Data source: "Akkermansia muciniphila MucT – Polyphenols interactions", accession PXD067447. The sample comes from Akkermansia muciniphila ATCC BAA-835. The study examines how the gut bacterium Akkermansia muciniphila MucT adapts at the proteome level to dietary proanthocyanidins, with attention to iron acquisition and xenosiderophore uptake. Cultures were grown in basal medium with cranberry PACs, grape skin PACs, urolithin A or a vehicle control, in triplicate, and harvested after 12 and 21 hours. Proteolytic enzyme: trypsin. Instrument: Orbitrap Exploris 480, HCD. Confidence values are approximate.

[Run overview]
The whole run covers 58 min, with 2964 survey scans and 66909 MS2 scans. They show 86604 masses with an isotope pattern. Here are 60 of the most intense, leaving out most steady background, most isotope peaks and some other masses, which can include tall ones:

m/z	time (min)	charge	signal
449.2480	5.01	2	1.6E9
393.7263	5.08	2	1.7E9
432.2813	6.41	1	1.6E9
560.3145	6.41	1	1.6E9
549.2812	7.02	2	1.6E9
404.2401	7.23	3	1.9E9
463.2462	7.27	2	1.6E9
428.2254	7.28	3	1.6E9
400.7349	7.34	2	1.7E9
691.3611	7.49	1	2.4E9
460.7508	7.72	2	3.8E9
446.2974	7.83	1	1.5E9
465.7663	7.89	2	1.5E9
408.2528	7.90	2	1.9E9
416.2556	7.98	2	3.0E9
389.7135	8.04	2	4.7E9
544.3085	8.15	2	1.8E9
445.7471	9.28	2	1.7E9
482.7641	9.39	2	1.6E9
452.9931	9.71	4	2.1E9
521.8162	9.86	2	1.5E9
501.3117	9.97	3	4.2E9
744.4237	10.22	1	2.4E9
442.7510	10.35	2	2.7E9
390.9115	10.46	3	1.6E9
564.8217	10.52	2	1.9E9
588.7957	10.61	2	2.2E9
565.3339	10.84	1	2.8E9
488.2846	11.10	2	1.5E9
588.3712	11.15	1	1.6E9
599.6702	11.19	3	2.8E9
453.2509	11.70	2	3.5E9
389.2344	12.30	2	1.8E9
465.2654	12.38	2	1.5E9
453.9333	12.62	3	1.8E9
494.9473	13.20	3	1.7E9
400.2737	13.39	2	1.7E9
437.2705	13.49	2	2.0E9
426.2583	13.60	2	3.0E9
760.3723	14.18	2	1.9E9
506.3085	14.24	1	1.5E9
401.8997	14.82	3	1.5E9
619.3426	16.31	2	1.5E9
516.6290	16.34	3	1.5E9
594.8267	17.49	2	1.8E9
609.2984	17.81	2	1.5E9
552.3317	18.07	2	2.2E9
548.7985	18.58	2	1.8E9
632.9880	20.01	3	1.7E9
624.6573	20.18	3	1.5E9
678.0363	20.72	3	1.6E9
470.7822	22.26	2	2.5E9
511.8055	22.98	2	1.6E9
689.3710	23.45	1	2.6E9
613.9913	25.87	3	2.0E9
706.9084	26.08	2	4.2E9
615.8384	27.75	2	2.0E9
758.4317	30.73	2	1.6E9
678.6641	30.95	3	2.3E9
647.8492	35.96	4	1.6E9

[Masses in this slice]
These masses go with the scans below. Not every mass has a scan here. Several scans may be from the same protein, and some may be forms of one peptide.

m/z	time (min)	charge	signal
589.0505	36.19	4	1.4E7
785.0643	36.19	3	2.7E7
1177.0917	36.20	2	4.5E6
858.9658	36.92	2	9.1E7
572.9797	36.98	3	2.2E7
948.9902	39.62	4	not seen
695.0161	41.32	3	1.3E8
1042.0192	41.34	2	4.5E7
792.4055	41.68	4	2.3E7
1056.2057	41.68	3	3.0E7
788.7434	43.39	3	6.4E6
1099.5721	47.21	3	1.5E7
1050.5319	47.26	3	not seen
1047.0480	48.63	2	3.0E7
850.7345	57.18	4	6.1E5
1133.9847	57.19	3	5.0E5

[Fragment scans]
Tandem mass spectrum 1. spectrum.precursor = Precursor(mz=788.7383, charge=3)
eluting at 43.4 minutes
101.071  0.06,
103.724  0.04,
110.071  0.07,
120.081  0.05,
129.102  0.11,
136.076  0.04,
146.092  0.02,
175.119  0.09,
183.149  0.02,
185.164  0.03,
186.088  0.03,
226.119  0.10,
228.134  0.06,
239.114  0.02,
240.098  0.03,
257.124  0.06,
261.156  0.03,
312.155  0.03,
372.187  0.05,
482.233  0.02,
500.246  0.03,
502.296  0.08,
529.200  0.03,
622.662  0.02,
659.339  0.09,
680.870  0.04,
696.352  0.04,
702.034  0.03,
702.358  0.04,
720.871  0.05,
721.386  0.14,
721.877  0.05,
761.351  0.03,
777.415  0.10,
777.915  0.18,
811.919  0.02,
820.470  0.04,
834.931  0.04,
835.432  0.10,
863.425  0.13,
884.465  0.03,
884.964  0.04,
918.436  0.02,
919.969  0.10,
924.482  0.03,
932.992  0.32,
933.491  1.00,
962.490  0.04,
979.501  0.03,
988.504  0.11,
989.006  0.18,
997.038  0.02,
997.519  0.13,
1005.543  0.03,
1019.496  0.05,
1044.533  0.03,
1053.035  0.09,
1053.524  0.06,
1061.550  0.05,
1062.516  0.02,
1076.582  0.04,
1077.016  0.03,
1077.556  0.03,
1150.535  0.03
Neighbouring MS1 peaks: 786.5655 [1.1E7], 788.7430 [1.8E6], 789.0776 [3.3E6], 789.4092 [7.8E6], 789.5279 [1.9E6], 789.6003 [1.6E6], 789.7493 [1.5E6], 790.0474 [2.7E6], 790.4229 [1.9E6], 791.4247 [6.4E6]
Peptide call: GSVQQPVDIGQYLPFFAARDR (confidence 0.90)
Protein: Carboxyl-terminal protease (Amuc_1631, B2UM07)
Annotated peaks:
101.071 → Q immonium
120.081 → F immonium
136.076 → Y immonium
175.119 → y1
226.119 → b3-H2O
312.155 → internal-PVD
372.187 → b4
482.233 → b5-H2O
500.246 → b5
720.871 → y12^2+
777.415 → y13^2+
777.915 → y13^2+ M+1
834.931 → y14^2+
884.465 → y15^2+
884.964 → y15^2+ M+1
924.482 → b9
932.992 → y16^2+
962.490 → y8-NH3
979.501 → y8
988.504 → y17-NH3^2+
989.006 → y17-NH3^2+ M+1

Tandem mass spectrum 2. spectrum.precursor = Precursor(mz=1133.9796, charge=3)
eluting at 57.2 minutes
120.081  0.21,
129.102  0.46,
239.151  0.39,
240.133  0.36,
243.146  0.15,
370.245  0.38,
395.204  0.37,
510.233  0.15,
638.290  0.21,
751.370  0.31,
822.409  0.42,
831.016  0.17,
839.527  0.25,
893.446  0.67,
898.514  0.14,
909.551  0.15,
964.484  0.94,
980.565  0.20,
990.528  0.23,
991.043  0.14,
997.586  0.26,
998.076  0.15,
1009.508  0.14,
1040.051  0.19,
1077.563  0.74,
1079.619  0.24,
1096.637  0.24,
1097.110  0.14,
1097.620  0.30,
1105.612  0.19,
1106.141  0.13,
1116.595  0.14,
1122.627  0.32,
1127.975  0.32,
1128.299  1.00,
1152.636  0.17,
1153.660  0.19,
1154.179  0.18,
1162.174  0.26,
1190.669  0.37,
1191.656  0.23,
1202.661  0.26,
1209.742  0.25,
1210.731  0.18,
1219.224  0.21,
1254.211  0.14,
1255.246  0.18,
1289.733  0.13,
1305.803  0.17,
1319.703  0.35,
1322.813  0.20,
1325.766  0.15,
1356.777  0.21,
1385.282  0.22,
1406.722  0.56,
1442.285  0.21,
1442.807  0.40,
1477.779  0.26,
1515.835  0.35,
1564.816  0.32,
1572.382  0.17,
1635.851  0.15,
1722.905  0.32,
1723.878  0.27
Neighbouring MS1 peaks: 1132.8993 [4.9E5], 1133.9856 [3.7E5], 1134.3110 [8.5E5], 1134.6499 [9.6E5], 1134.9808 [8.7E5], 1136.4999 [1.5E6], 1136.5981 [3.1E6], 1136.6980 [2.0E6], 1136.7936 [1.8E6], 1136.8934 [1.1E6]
Peptide call: QKLFNGPIVVLINKLSASASEILAAALQDYGR (confidence 0.90)
Protein: Carboxyl-terminal protease (Amuc_1631, B2UM07)
Annotated peaks:
120.081 → F immonium
239.151 → b2-H2O
240.133 → b2-NH3
243.146 → internal-NK
370.245 → b3
395.204 → y3
510.233 → y4
638.290 → y5
751.370 → y6
822.409 → y7
831.016 → b15-NH3^2+
839.527 → b15^2+
893.446 → y8
898.514 → b8
909.551 → b17-H2O^2+
964.484 → y9
980.565 → b9-NH3
997.586 → b9
1077.563 → y10
1079.619 → b10-NH3
1096.637 → b10
1097.110 → b21-NH3^2+
1097.620 → b21-NH3^2+ M+1
1105.612 → b21^2+
1127.975 → prec-H2O^3+
1128.299 → prec-NH3^3+
1152.636 → y22^2+
1153.660 → b22-NH3^2+
1162.174 → b22^2+
1190.669 → y11
1209.742 → b11
1254.211 → b24^2+
1289.733 → b25^2+
1305.803 → b12-NH3
1319.703 → y12
1322.813 → b12
1356.777 → y26^2+
1385.282 → y27^2+
1406.722 → y13
1442.285 → y28^2+
1477.779 → y14
1515.835 → y29^2+
1564.816 → y15
1572.382 → y30^2+
1635.851 → y16

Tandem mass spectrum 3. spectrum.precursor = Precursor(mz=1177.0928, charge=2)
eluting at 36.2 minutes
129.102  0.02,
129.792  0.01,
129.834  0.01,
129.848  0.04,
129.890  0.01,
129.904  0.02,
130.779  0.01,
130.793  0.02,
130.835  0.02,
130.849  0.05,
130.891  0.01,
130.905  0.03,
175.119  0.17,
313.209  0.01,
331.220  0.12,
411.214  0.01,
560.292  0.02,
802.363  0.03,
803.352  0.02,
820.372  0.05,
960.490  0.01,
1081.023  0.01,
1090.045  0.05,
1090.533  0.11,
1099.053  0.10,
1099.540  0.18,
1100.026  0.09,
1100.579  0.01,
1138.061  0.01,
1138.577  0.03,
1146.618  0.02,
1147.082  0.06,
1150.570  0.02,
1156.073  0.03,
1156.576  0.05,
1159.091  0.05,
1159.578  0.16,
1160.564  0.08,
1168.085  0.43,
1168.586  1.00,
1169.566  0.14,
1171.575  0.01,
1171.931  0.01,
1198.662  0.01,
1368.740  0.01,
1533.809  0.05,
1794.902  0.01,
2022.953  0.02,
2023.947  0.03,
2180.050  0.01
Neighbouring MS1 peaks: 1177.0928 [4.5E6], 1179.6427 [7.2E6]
Peptide call: NRIGVLSLPSFYADMEGGDRR (confidence 0.60)
Protein: Carboxyl-terminal protease (Amuc_1631, B2UM07), if the peptide is right
Annotated peaks:
175.119 → y1
313.209 → y2-H2O
331.220 → y2
560.292 → y5
802.363 → y7-H2O
803.352 → y7-NH3
820.372 → y7
1081.023 → b20-H2O^2+
1090.045 → b20^2+
1168.085 → prec-H2O^2+
1168.586 → prec-NH3^2+
1533.809 → b14
2022.953 → b19
2023.947 → b19 M+1

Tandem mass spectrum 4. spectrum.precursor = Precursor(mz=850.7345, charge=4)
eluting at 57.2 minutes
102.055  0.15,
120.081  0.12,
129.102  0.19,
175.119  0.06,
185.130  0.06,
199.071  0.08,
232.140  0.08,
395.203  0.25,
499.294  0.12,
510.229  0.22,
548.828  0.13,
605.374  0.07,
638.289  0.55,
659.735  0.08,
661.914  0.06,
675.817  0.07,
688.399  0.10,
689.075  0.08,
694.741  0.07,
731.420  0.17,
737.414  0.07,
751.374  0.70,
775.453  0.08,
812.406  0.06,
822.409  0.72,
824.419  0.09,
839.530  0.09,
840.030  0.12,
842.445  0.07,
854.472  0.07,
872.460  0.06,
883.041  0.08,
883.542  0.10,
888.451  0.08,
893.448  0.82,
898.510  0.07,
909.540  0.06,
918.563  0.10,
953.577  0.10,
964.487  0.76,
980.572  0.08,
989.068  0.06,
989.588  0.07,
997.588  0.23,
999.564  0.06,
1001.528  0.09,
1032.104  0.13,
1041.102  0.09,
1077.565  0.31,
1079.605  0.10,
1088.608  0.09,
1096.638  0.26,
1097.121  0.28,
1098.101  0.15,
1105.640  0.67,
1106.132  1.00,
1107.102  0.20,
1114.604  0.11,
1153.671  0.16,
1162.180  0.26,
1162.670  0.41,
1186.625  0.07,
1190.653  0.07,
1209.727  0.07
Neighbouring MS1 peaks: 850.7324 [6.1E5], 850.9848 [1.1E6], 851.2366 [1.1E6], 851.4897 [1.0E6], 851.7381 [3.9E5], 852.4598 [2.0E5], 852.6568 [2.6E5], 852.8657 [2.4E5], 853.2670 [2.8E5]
Same neutral mass as scan 2, in a different charge state and at about the same time. The peaks in common include scan 2's y4, y5, y6, y7, y8, y9, y10 and y11.
Peptide call: QKLFNGPIVVLINKLSASASEILAAALQDYGR (confidence 0.99)
Protein: Carboxyl-terminal protease (Amuc_1631, B2UM07)
Annotated peaks:
102.055 → E immonium
120.081 → b2-H2O^2+
175.119 → y1
185.130 → internal-LA
232.140 → y2
395.203 → y3
499.294 → b9^2+
510.229 → y4
548.828 → b10^2+
605.374 → b11^2+
638.289 → y5
661.914 → b12^2+
737.414 → b21^3+
751.374 → y6
822.409 → y7
839.530 → b15^2+
840.030 → b15^2+ M+1
883.041 → b16^2+
883.542 → b16^2+ M+1
893.448 → y8
898.510 → b8
909.540 → b17-H2O^2+
918.563 → b17^2+
953.577 → b18-NH3^2+
964.487 → y9
980.572 → b9-NH3
989.068 → b19-NH3^2+
997.588 → b9
1032.104 → b20-H2O^2+
1041.102 → b20^2+
1077.565 → y10
1096.638 → b10
1097.121 → b21-NH3^2+
1105.640 → b21^2+
1153.671 → b22-NH3^2+
1162.180 → b22^2+
1190.653 → y11
1209.727 → b11

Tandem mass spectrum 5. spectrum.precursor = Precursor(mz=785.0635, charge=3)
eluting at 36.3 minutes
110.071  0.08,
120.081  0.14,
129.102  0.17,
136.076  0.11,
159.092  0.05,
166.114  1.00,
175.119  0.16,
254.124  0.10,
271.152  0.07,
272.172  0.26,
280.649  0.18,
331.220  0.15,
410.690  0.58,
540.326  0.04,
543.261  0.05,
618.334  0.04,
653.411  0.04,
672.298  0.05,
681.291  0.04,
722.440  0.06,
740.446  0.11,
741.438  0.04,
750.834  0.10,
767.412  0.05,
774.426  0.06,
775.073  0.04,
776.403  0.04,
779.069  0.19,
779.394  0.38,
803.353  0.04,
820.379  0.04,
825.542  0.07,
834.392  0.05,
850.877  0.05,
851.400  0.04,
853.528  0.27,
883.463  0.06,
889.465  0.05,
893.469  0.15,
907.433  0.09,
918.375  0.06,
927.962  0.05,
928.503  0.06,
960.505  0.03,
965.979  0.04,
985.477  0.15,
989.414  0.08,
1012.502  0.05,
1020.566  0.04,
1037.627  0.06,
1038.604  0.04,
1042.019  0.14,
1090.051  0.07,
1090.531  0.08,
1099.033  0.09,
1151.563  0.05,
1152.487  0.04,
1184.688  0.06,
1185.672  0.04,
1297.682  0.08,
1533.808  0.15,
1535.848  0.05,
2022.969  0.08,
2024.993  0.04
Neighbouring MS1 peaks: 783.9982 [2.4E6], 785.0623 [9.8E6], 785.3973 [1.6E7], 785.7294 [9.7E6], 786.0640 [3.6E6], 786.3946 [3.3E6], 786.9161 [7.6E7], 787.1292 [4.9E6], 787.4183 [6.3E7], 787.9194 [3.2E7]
Peptide call: NRIGVLSLPSFYADMEGGDRR (confidence 0.99)
Protein: Carboxyl-terminal protease (Amuc_1631, B2UM07)
Annotated peaks:
120.081 → F immonium
136.076 → Y immonium
166.114 → y2^2+
175.119 → y1
254.124 → b2-NH3
271.152 → b2
280.649 → y5^2+
331.220 → y2
410.690 → y7^2+
540.326 → b5
543.261 → y5-NH3
653.411 → b6
672.298 → y6-NH3
681.291 → internal-PSFYAD
722.440 → b7-H2O
740.446 → b7
750.834 → y13^2+
767.412 → b14^2+
779.069 → prec-H2O^3+
779.394 → prec-NH3^3+
803.353 → y7-NH3
820.379 → y7
853.528 → b8
907.433 → y16^2+
918.375 → y8-NH3
985.477 → y18^2+
989.414 → y9-NH3
1037.627 → b10
1042.019 → y19^2+
1090.051 → b20^2+
1152.487 → y10-NH3
1184.688 → b11
1533.808 → b14
2022.969 → b19

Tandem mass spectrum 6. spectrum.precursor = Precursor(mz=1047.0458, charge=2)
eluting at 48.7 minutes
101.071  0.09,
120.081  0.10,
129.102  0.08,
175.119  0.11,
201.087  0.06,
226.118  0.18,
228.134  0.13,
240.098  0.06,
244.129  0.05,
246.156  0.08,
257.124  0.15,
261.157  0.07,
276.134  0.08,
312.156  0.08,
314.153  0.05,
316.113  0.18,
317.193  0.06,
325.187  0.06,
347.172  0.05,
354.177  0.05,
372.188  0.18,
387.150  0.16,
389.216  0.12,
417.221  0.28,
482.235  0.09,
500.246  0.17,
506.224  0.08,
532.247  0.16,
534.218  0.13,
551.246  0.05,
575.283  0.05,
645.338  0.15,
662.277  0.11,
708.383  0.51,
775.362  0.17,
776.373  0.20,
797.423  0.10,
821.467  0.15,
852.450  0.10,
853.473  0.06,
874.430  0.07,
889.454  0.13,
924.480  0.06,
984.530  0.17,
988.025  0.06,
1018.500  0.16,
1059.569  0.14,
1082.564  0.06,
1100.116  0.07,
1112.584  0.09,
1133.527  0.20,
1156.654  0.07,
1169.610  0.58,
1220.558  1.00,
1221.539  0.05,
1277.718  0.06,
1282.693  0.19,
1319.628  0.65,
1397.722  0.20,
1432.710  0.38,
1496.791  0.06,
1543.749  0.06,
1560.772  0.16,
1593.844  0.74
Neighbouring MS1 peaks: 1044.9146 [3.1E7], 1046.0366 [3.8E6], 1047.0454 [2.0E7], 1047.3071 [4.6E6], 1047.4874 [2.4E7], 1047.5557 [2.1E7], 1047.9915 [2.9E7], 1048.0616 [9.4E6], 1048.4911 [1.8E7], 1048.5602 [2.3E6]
Against scan 1, this peptide measures about 271.12 Da lighter. The peaks in common include that scan's b4, b5, b9 and y1. Moved by the same mass, divided by the ion's charge: that scan's y8 to 708.383 (y6 here), y16^2+ to 797.423 (y14^2+ here).
Peptide call: GSVQQPVDIGQYLPFFAAR (confidence 0.99)
Protein: Carboxyl-terminal protease (Amuc_1631, B2UM07)
Annotated peaks:
101.071 → Q immonium
120.081 → F immonium
175.119 → y1
226.118 → b3-H2O
244.129 → b3
246.156 → y2
312.156 → internal-PVD
317.193 → y3
325.187 → internal-QPV
354.177 → b4-H2O
372.188 → b4
482.235 → b5-H2O
500.246 → b5
708.383 → y6
797.423 → y14^2+
821.467 → y7
852.450 → y15-H2O^2+
924.480 → b9
984.530 → y8
1112.584 → y9
1169.610 → y10
1282.693 → y11
1397.722 → y12
1496.791 → y13
1593.844 → y14
Another precursor seems to contribute: AEDAFQLVSDELMLDGNAR [z=2] - b2 201.087, b3 316.113, b4 387.150, y4 417.221, y5 532.247, b5 534.218, b6 662.277, b7 775.362, y7 776.373, b8 874.430, y8 889.454, y9 1018.500, y10 1133.527, y11 1220.558, y12 1319.628, y13 1432.710, y14 1560.772

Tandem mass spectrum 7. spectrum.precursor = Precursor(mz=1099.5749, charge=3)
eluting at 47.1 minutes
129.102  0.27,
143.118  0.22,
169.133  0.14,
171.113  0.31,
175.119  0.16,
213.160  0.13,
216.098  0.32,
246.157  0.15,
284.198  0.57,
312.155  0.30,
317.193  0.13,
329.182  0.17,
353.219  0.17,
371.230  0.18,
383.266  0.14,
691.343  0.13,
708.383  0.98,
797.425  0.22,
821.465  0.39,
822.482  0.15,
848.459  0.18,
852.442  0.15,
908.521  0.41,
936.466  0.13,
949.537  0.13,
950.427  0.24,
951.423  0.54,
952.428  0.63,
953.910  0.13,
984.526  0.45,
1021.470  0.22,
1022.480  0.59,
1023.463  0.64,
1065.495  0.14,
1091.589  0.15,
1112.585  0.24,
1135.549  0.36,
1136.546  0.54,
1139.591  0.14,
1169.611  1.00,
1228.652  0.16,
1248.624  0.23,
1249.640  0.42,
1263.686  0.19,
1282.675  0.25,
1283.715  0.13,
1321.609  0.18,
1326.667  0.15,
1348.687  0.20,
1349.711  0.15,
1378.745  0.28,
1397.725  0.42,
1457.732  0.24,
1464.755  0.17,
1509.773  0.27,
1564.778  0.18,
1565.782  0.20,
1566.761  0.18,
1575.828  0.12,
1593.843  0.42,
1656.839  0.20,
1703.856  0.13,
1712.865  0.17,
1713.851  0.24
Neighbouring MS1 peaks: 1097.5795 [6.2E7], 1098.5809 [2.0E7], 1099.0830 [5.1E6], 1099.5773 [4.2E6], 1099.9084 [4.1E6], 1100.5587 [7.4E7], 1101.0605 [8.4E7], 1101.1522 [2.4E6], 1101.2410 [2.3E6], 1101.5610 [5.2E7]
Against scan 6, the neutral mass is about 1203.63 Da heavier. The peaks in common include scan 6's y7, y8, y9, y10, y11, y12, y14 and y14^2+. Shifted by that mass: that scan's b4 to 1575.828 (b16 here), b5 to 1703.856 (b17 here).
Peptide call: AVIVGDESTFGKGSVQQPVDIGQYLPFFAAR (confidence 0.99)
Protein: Carboxyl-terminal protease (Amuc_1631, B2UM07)
Annotated peaks:
143.118 → a2
171.113 → b2
175.119 → y1
213.160 → internal-VI
246.157 → y2
284.198 → b3
312.155 → internal-PVD
317.193 → y3
383.266 → b4
708.383 → y6
797.425 → y14^2+
821.465 → y7
852.442 → b17^2+
984.526 → y8
1112.585 → y9
1139.591 → y21^2+
1169.611 → y10
1282.675 → y11
1348.687 → b14
1397.725 → y12
1457.732 → y27^2+
1575.828 → b16
1593.843 → y14
1703.856 → b17
Another precursor seems to contribute: SQLSQFMDQINPLAELTHK [z=2] - b2 216.098, b3 329.182, b6 691.343, y8 908.521, y13 1509.773, y14 1656.839

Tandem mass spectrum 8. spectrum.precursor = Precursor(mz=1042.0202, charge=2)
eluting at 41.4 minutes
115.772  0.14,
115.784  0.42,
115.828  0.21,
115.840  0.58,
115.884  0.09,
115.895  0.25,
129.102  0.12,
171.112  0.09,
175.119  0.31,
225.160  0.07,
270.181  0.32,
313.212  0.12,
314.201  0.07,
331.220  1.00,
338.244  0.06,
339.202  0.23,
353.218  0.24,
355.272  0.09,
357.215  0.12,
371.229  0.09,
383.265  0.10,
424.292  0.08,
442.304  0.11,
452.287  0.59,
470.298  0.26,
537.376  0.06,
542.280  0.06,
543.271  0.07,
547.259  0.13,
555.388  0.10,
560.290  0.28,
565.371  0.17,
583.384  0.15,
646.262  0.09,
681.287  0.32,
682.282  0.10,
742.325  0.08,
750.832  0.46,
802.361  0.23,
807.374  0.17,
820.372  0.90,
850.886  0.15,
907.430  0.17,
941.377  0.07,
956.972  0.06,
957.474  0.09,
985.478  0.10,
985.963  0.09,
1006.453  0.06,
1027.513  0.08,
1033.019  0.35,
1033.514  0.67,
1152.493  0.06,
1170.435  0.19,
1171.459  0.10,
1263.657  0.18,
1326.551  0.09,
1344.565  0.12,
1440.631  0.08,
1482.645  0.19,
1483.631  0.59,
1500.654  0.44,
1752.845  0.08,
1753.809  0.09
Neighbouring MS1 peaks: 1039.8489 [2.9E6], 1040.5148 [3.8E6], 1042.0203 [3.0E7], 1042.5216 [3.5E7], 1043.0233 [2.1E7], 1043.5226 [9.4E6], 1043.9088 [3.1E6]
Compared with scan 5, this peptide measures about 270.14 Da lighter. The peaks in common include that scan's y1, y2, y7, y13^2+, y16^2+ and y18^2+. Moved by the same mass: that scan's b5 to 270.181 (b3 here), b6 to 383.265 (b4 here), b7 to 470.298 (b5 here), b8 to 583.384 (b6 here), b14 to 1263.657 (b12 here).
Peptide call: IGVLSLPSFYADMEGGDRR (confidence 0.99)
Protein: Carboxyl-terminal protease (Amuc_1631, B2UM07)
Annotated peaks:
171.112 → b2
175.119 → y1
270.181 → b3
313.212 → y2-H2O
331.220 → y2
355.272 → a4
357.215 → internal-GVLS
383.265 → b4
442.304 → a5
452.287 → b5-H2O
470.298 → b5
542.280 → y5-H2O
555.388 → a6
560.290 → y5
565.371 → b6-H2O
583.384 → b6
681.287 → internal-PSFYAD
742.325 → y13-NH3^2+
750.832 → y13^2+
802.361 → y7-H2O
807.374 → y14^2+
820.372 → y7
850.886 → y15^2+
907.430 → y16^2+
956.972 → y17^2+
957.474 → y17^2+ M+1
985.478 → y18^2+
1033.019 → prec-H2O^2+
1033.514 → prec-NH3^2+
1263.657 → b12
1482.645 → y13-H2O
1483.631 → y13-NH3
1500.654 → y13

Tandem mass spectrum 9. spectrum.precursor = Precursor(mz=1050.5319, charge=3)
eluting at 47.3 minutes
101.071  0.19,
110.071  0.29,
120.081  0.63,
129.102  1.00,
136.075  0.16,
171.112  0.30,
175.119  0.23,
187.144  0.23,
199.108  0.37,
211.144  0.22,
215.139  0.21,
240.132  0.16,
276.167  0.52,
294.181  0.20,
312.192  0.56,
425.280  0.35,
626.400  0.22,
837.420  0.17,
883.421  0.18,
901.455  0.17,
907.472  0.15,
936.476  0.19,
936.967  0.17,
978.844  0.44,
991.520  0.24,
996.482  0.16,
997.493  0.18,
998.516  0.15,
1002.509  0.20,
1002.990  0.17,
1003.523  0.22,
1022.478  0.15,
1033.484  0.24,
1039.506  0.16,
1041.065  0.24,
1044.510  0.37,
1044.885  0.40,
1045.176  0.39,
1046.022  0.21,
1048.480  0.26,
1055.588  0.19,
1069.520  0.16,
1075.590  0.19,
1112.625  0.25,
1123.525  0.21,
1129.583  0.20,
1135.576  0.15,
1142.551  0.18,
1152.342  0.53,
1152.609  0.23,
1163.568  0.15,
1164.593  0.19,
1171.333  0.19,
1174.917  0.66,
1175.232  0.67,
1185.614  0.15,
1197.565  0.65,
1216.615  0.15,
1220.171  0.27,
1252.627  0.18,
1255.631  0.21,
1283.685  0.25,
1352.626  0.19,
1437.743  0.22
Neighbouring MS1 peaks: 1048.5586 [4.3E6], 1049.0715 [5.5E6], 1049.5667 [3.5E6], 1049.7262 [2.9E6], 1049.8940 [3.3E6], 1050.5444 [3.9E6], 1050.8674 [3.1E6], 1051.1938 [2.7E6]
Peptide call: SN[-17.0265]GGGSLEEVRLMTGFFTGNGPVVQIKDTR (confidence 0.20) / SNGGGSLEEVRLMTGFFTGN[-17.0265]GPVVQIKDTR (confidence 0.10)
Localization is not certain.
Protein: Carboxyl-terminal protease (Amuc_1631, B2UM07), if the peptide is right
Annotated peaks, taking the likeliest candidate:
101.071 → Q immonium
120.081 → F immonium
175.119 → y1
276.167 → y2
883.421 → b17^2+
1041.065 → y19^2+
1044.510 → prec-H2O^3+
1112.625 → y10
1283.685 → y12

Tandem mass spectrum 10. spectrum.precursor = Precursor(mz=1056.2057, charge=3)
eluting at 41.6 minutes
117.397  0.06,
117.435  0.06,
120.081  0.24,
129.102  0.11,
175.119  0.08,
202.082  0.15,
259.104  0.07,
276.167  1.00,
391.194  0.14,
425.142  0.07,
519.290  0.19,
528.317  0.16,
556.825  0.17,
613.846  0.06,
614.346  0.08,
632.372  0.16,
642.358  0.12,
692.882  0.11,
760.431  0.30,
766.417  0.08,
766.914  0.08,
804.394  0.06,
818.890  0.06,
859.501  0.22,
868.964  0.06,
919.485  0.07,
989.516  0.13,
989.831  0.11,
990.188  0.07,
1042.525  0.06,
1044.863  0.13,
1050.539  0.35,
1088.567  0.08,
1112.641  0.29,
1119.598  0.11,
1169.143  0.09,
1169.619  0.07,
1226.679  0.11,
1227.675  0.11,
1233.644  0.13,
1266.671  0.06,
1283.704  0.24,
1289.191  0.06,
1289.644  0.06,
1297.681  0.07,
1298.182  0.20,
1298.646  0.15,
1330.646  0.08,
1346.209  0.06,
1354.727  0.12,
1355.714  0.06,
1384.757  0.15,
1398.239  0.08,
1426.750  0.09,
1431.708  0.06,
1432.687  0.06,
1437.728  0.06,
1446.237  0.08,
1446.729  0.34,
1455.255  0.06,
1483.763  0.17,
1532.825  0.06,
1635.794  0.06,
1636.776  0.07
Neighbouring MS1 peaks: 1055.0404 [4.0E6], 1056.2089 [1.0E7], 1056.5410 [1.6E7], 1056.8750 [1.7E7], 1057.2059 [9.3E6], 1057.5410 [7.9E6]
Peptide call: SNGGGSLEEVRLMTGFFTGNGPVVQIKDTR (confidence 0.99)
Protein: Carboxyl-terminal protease (Amuc_1631, B2UM07)
Annotated peaks:
120.081 → F immonium
175.119 → y1
202.082 → b2
259.104 → b3
276.167 → y2
391.194 → y3
519.290 → y4
528.317 → y9^2+
556.825 → y10^2+
613.846 → y11^2+
614.346 → y11^2+ M+1
632.372 → y5
642.358 → y12^2+
692.882 → y13^2+
760.431 → y6
766.417 → y14^2+
766.914 → y14^2+ M+1
859.501 → y7
1050.539 → prec-NH3^3+
1112.641 → y10
1226.679 → y11
1227.675 → y11 M+1
1266.671 → y12-NH3
1283.704 → y12
1297.681 → y23^2+
1298.182 → y23^2+ M+1
1330.646 → b13
1384.757 → y13
1446.237 → b28^2+
1635.794 → b16

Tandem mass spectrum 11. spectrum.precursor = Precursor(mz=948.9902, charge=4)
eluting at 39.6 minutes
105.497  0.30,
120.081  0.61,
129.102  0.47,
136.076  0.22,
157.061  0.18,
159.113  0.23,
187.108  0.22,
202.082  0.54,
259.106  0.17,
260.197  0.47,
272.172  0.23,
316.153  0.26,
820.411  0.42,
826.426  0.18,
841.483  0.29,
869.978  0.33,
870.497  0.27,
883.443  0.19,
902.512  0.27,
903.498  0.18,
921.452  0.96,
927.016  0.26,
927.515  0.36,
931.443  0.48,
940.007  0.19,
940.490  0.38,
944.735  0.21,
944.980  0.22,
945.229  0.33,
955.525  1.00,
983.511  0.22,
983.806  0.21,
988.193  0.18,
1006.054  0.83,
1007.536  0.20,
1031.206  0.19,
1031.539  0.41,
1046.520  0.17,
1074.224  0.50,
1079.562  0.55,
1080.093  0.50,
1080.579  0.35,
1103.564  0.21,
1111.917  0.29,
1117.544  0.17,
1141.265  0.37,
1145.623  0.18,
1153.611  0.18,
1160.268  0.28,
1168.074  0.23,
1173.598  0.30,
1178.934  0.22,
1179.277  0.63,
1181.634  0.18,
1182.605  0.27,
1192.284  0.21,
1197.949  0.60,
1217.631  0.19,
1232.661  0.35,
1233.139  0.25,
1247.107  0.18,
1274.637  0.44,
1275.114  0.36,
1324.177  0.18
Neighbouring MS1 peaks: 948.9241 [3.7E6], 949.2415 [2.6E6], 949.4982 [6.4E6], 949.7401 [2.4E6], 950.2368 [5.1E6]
Relative to scan 10, the neutral mass is about 626.34 Da heavier. The peaks in common include scan 10's b2 and b3. Shifted by that mass, divided by the ion's charge: scan 10's y2 to 902.512 (y8 here), y4 to 1145.623 (y10 here), y9^2+ to 841.483 (y15^2+ here), y10^2+ to 869.978 (y16^2+ here), y11^2+ to 927.016 (y17^2+ here).
Peptide call: SNGGGSLEEVRLMTGFFTGNGPVVQIKDTRGNVDIK (confidence 0.90)
Protein: Carboxyl-terminal protease (Amuc_1631, B2UM07)
Annotated peaks:
120.081 → F immonium
129.102 → y1-H2O
202.082 → b2
259.106 → b3
260.197 → y2
841.483 → y15^2+
869.978 → y16^2+
902.512 → y8
927.016 → y17^2+
927.515 → y17^2+ M+1
944.735 → prec-NH3^4+
944.980 → prec-NH3^4+ M+1
945.229 → prec-NH3^4+ M+2
955.525 → y18^2+
988.193 → y27^3+
1006.054 → y19^2+
1031.206 → y28^3+
1031.539 → y28^3+ M+1
1074.224 → y29^3+
1111.917 → y30^3+
1145.623 → y10
1178.934 → y33^3+
1179.277 → y33^3+ M+1
1181.634 → y22^2+
1197.949 → y34^3+

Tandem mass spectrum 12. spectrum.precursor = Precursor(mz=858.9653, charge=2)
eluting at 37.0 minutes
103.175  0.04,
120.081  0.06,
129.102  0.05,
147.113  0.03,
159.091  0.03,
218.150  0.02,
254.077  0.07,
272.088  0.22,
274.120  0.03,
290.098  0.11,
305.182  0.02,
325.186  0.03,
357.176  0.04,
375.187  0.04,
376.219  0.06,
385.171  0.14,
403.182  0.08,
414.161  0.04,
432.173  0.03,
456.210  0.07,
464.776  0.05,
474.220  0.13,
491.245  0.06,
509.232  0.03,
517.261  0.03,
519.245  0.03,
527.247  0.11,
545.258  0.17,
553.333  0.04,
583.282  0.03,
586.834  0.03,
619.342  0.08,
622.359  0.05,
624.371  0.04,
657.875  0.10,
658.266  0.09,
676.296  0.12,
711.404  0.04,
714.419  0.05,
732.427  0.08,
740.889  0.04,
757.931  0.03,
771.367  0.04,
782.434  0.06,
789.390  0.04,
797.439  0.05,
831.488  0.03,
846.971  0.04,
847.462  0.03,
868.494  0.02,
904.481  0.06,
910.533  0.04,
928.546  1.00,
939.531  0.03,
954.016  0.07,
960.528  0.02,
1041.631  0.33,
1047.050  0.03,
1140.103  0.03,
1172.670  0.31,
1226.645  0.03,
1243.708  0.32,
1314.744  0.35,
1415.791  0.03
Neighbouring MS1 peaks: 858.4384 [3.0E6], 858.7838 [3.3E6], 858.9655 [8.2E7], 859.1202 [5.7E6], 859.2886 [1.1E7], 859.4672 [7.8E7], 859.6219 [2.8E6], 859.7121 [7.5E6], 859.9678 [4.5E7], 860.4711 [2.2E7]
Peptide call: DSSIAAMLPVLKDASAK (confidence 0.99)
Protein: Carboxyl-terminal protease (Amuc_1631, B2UM07)
Annotated peaks:
129.102 → y1-H2O
147.113 → y1
218.150 → y2
272.088 → b3-H2O
274.120 → internal-AAM
290.098 → b3
305.182 → y3
375.187 → a4
376.219 → y4
385.171 → b4-H2O
403.182 → b4
456.210 → b5-H2O
464.776 → y9^2+
474.220 → b5
491.245 → y5
517.261 → a6
527.247 → b6-H2O
545.258 → b6
553.333 → internal-PVLKD
586.834 → y11^2+
619.342 → y6
622.359 → y12^2+
624.371 → internal-PVLKDA
657.875 → y13^2+
676.296 → b7
714.419 → y14^2+
732.427 → y7
757.931 → y15^2+
771.367 → b8-H2O
831.488 → y8
910.533 → y9-H2O
928.546 → y9
1041.631 → y10
1172.670 → y11
1243.708 → y12
1314.744 → y13

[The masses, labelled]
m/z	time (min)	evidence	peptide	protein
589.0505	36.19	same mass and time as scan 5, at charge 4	NRIGVLSLPSFYADMEGGDRR	Carboxyl-terminal protease (B2UM07)
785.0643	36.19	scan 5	NRIGVLSLPSFYADMEGGDRR	Carboxyl-terminal protease (B2UM07)
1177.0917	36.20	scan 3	NRIGVLSLPSFYADMEGGDRR (uncertain)	Carboxyl-terminal protease (B2UM07), if the peptide is right
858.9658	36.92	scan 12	DSSIAAMLPVLKDASAK	Carboxyl-terminal protease (B2UM07)
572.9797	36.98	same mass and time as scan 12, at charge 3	DSSIAAMLPVLKDASAK	Carboxyl-terminal protease (B2UM07)
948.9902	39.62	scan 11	SNGGGSLEEVRLMTGFFTGNGPVVQIKDTRGNVDIK	Carboxyl-terminal protease (B2UM07)
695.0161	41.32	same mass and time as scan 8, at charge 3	IGVLSLPSFYADMEGGDRR	Carboxyl-terminal protease (B2UM07)
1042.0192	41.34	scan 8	IGVLSLPSFYADMEGGDRR	Carboxyl-terminal protease (B2UM07)
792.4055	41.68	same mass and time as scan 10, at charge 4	SNGGGSLEEVRLMTGFFTGNGPVVQIKDTR	Carboxyl-terminal protease (B2UM07)
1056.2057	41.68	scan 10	SNGGGSLEEVRLMTGFFTGNGPVVQIKDTR	Carboxyl-terminal protease (B2UM07)
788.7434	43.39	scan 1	GSVQQPVDIGQYLPFFAARDR	Carboxyl-terminal protease (B2UM07)
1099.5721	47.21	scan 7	AVIVGDESTFGKGSVQQPVDIGQYLPFFAAR	Carboxyl-terminal protease (B2UM07)
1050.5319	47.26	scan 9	SN[-17.0265]GGGSLEEVRLMTGFFTGNGPVVQIKDTR (only a guess)	Carboxyl-terminal protease (B2UM07), if the peptide is right
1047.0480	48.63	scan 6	GSVQQPVDIGQYLPFFAAR	Carboxyl-terminal protease (B2UM07)
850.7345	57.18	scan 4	QKLFNGPIVVLINKLSASASEILAAALQDYGR	Carboxyl-terminal protease (B2UM07)
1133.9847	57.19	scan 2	QKLFNGPIVVLINKLSASASEILAAALQDYGR	Carboxyl-terminal protease (B2UM07)

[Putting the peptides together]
- Scans 1, 2, 4, 5, 6, 7, 8, 10, 11 and 12: 9 peptides of Carboxyl-terminal protease (Amuc_1631, B2UM07). These scans cover residues 382-402, 428-463, 469-533 and 595-611 of its 748 residues. Scans 3 and 9 may belong here too.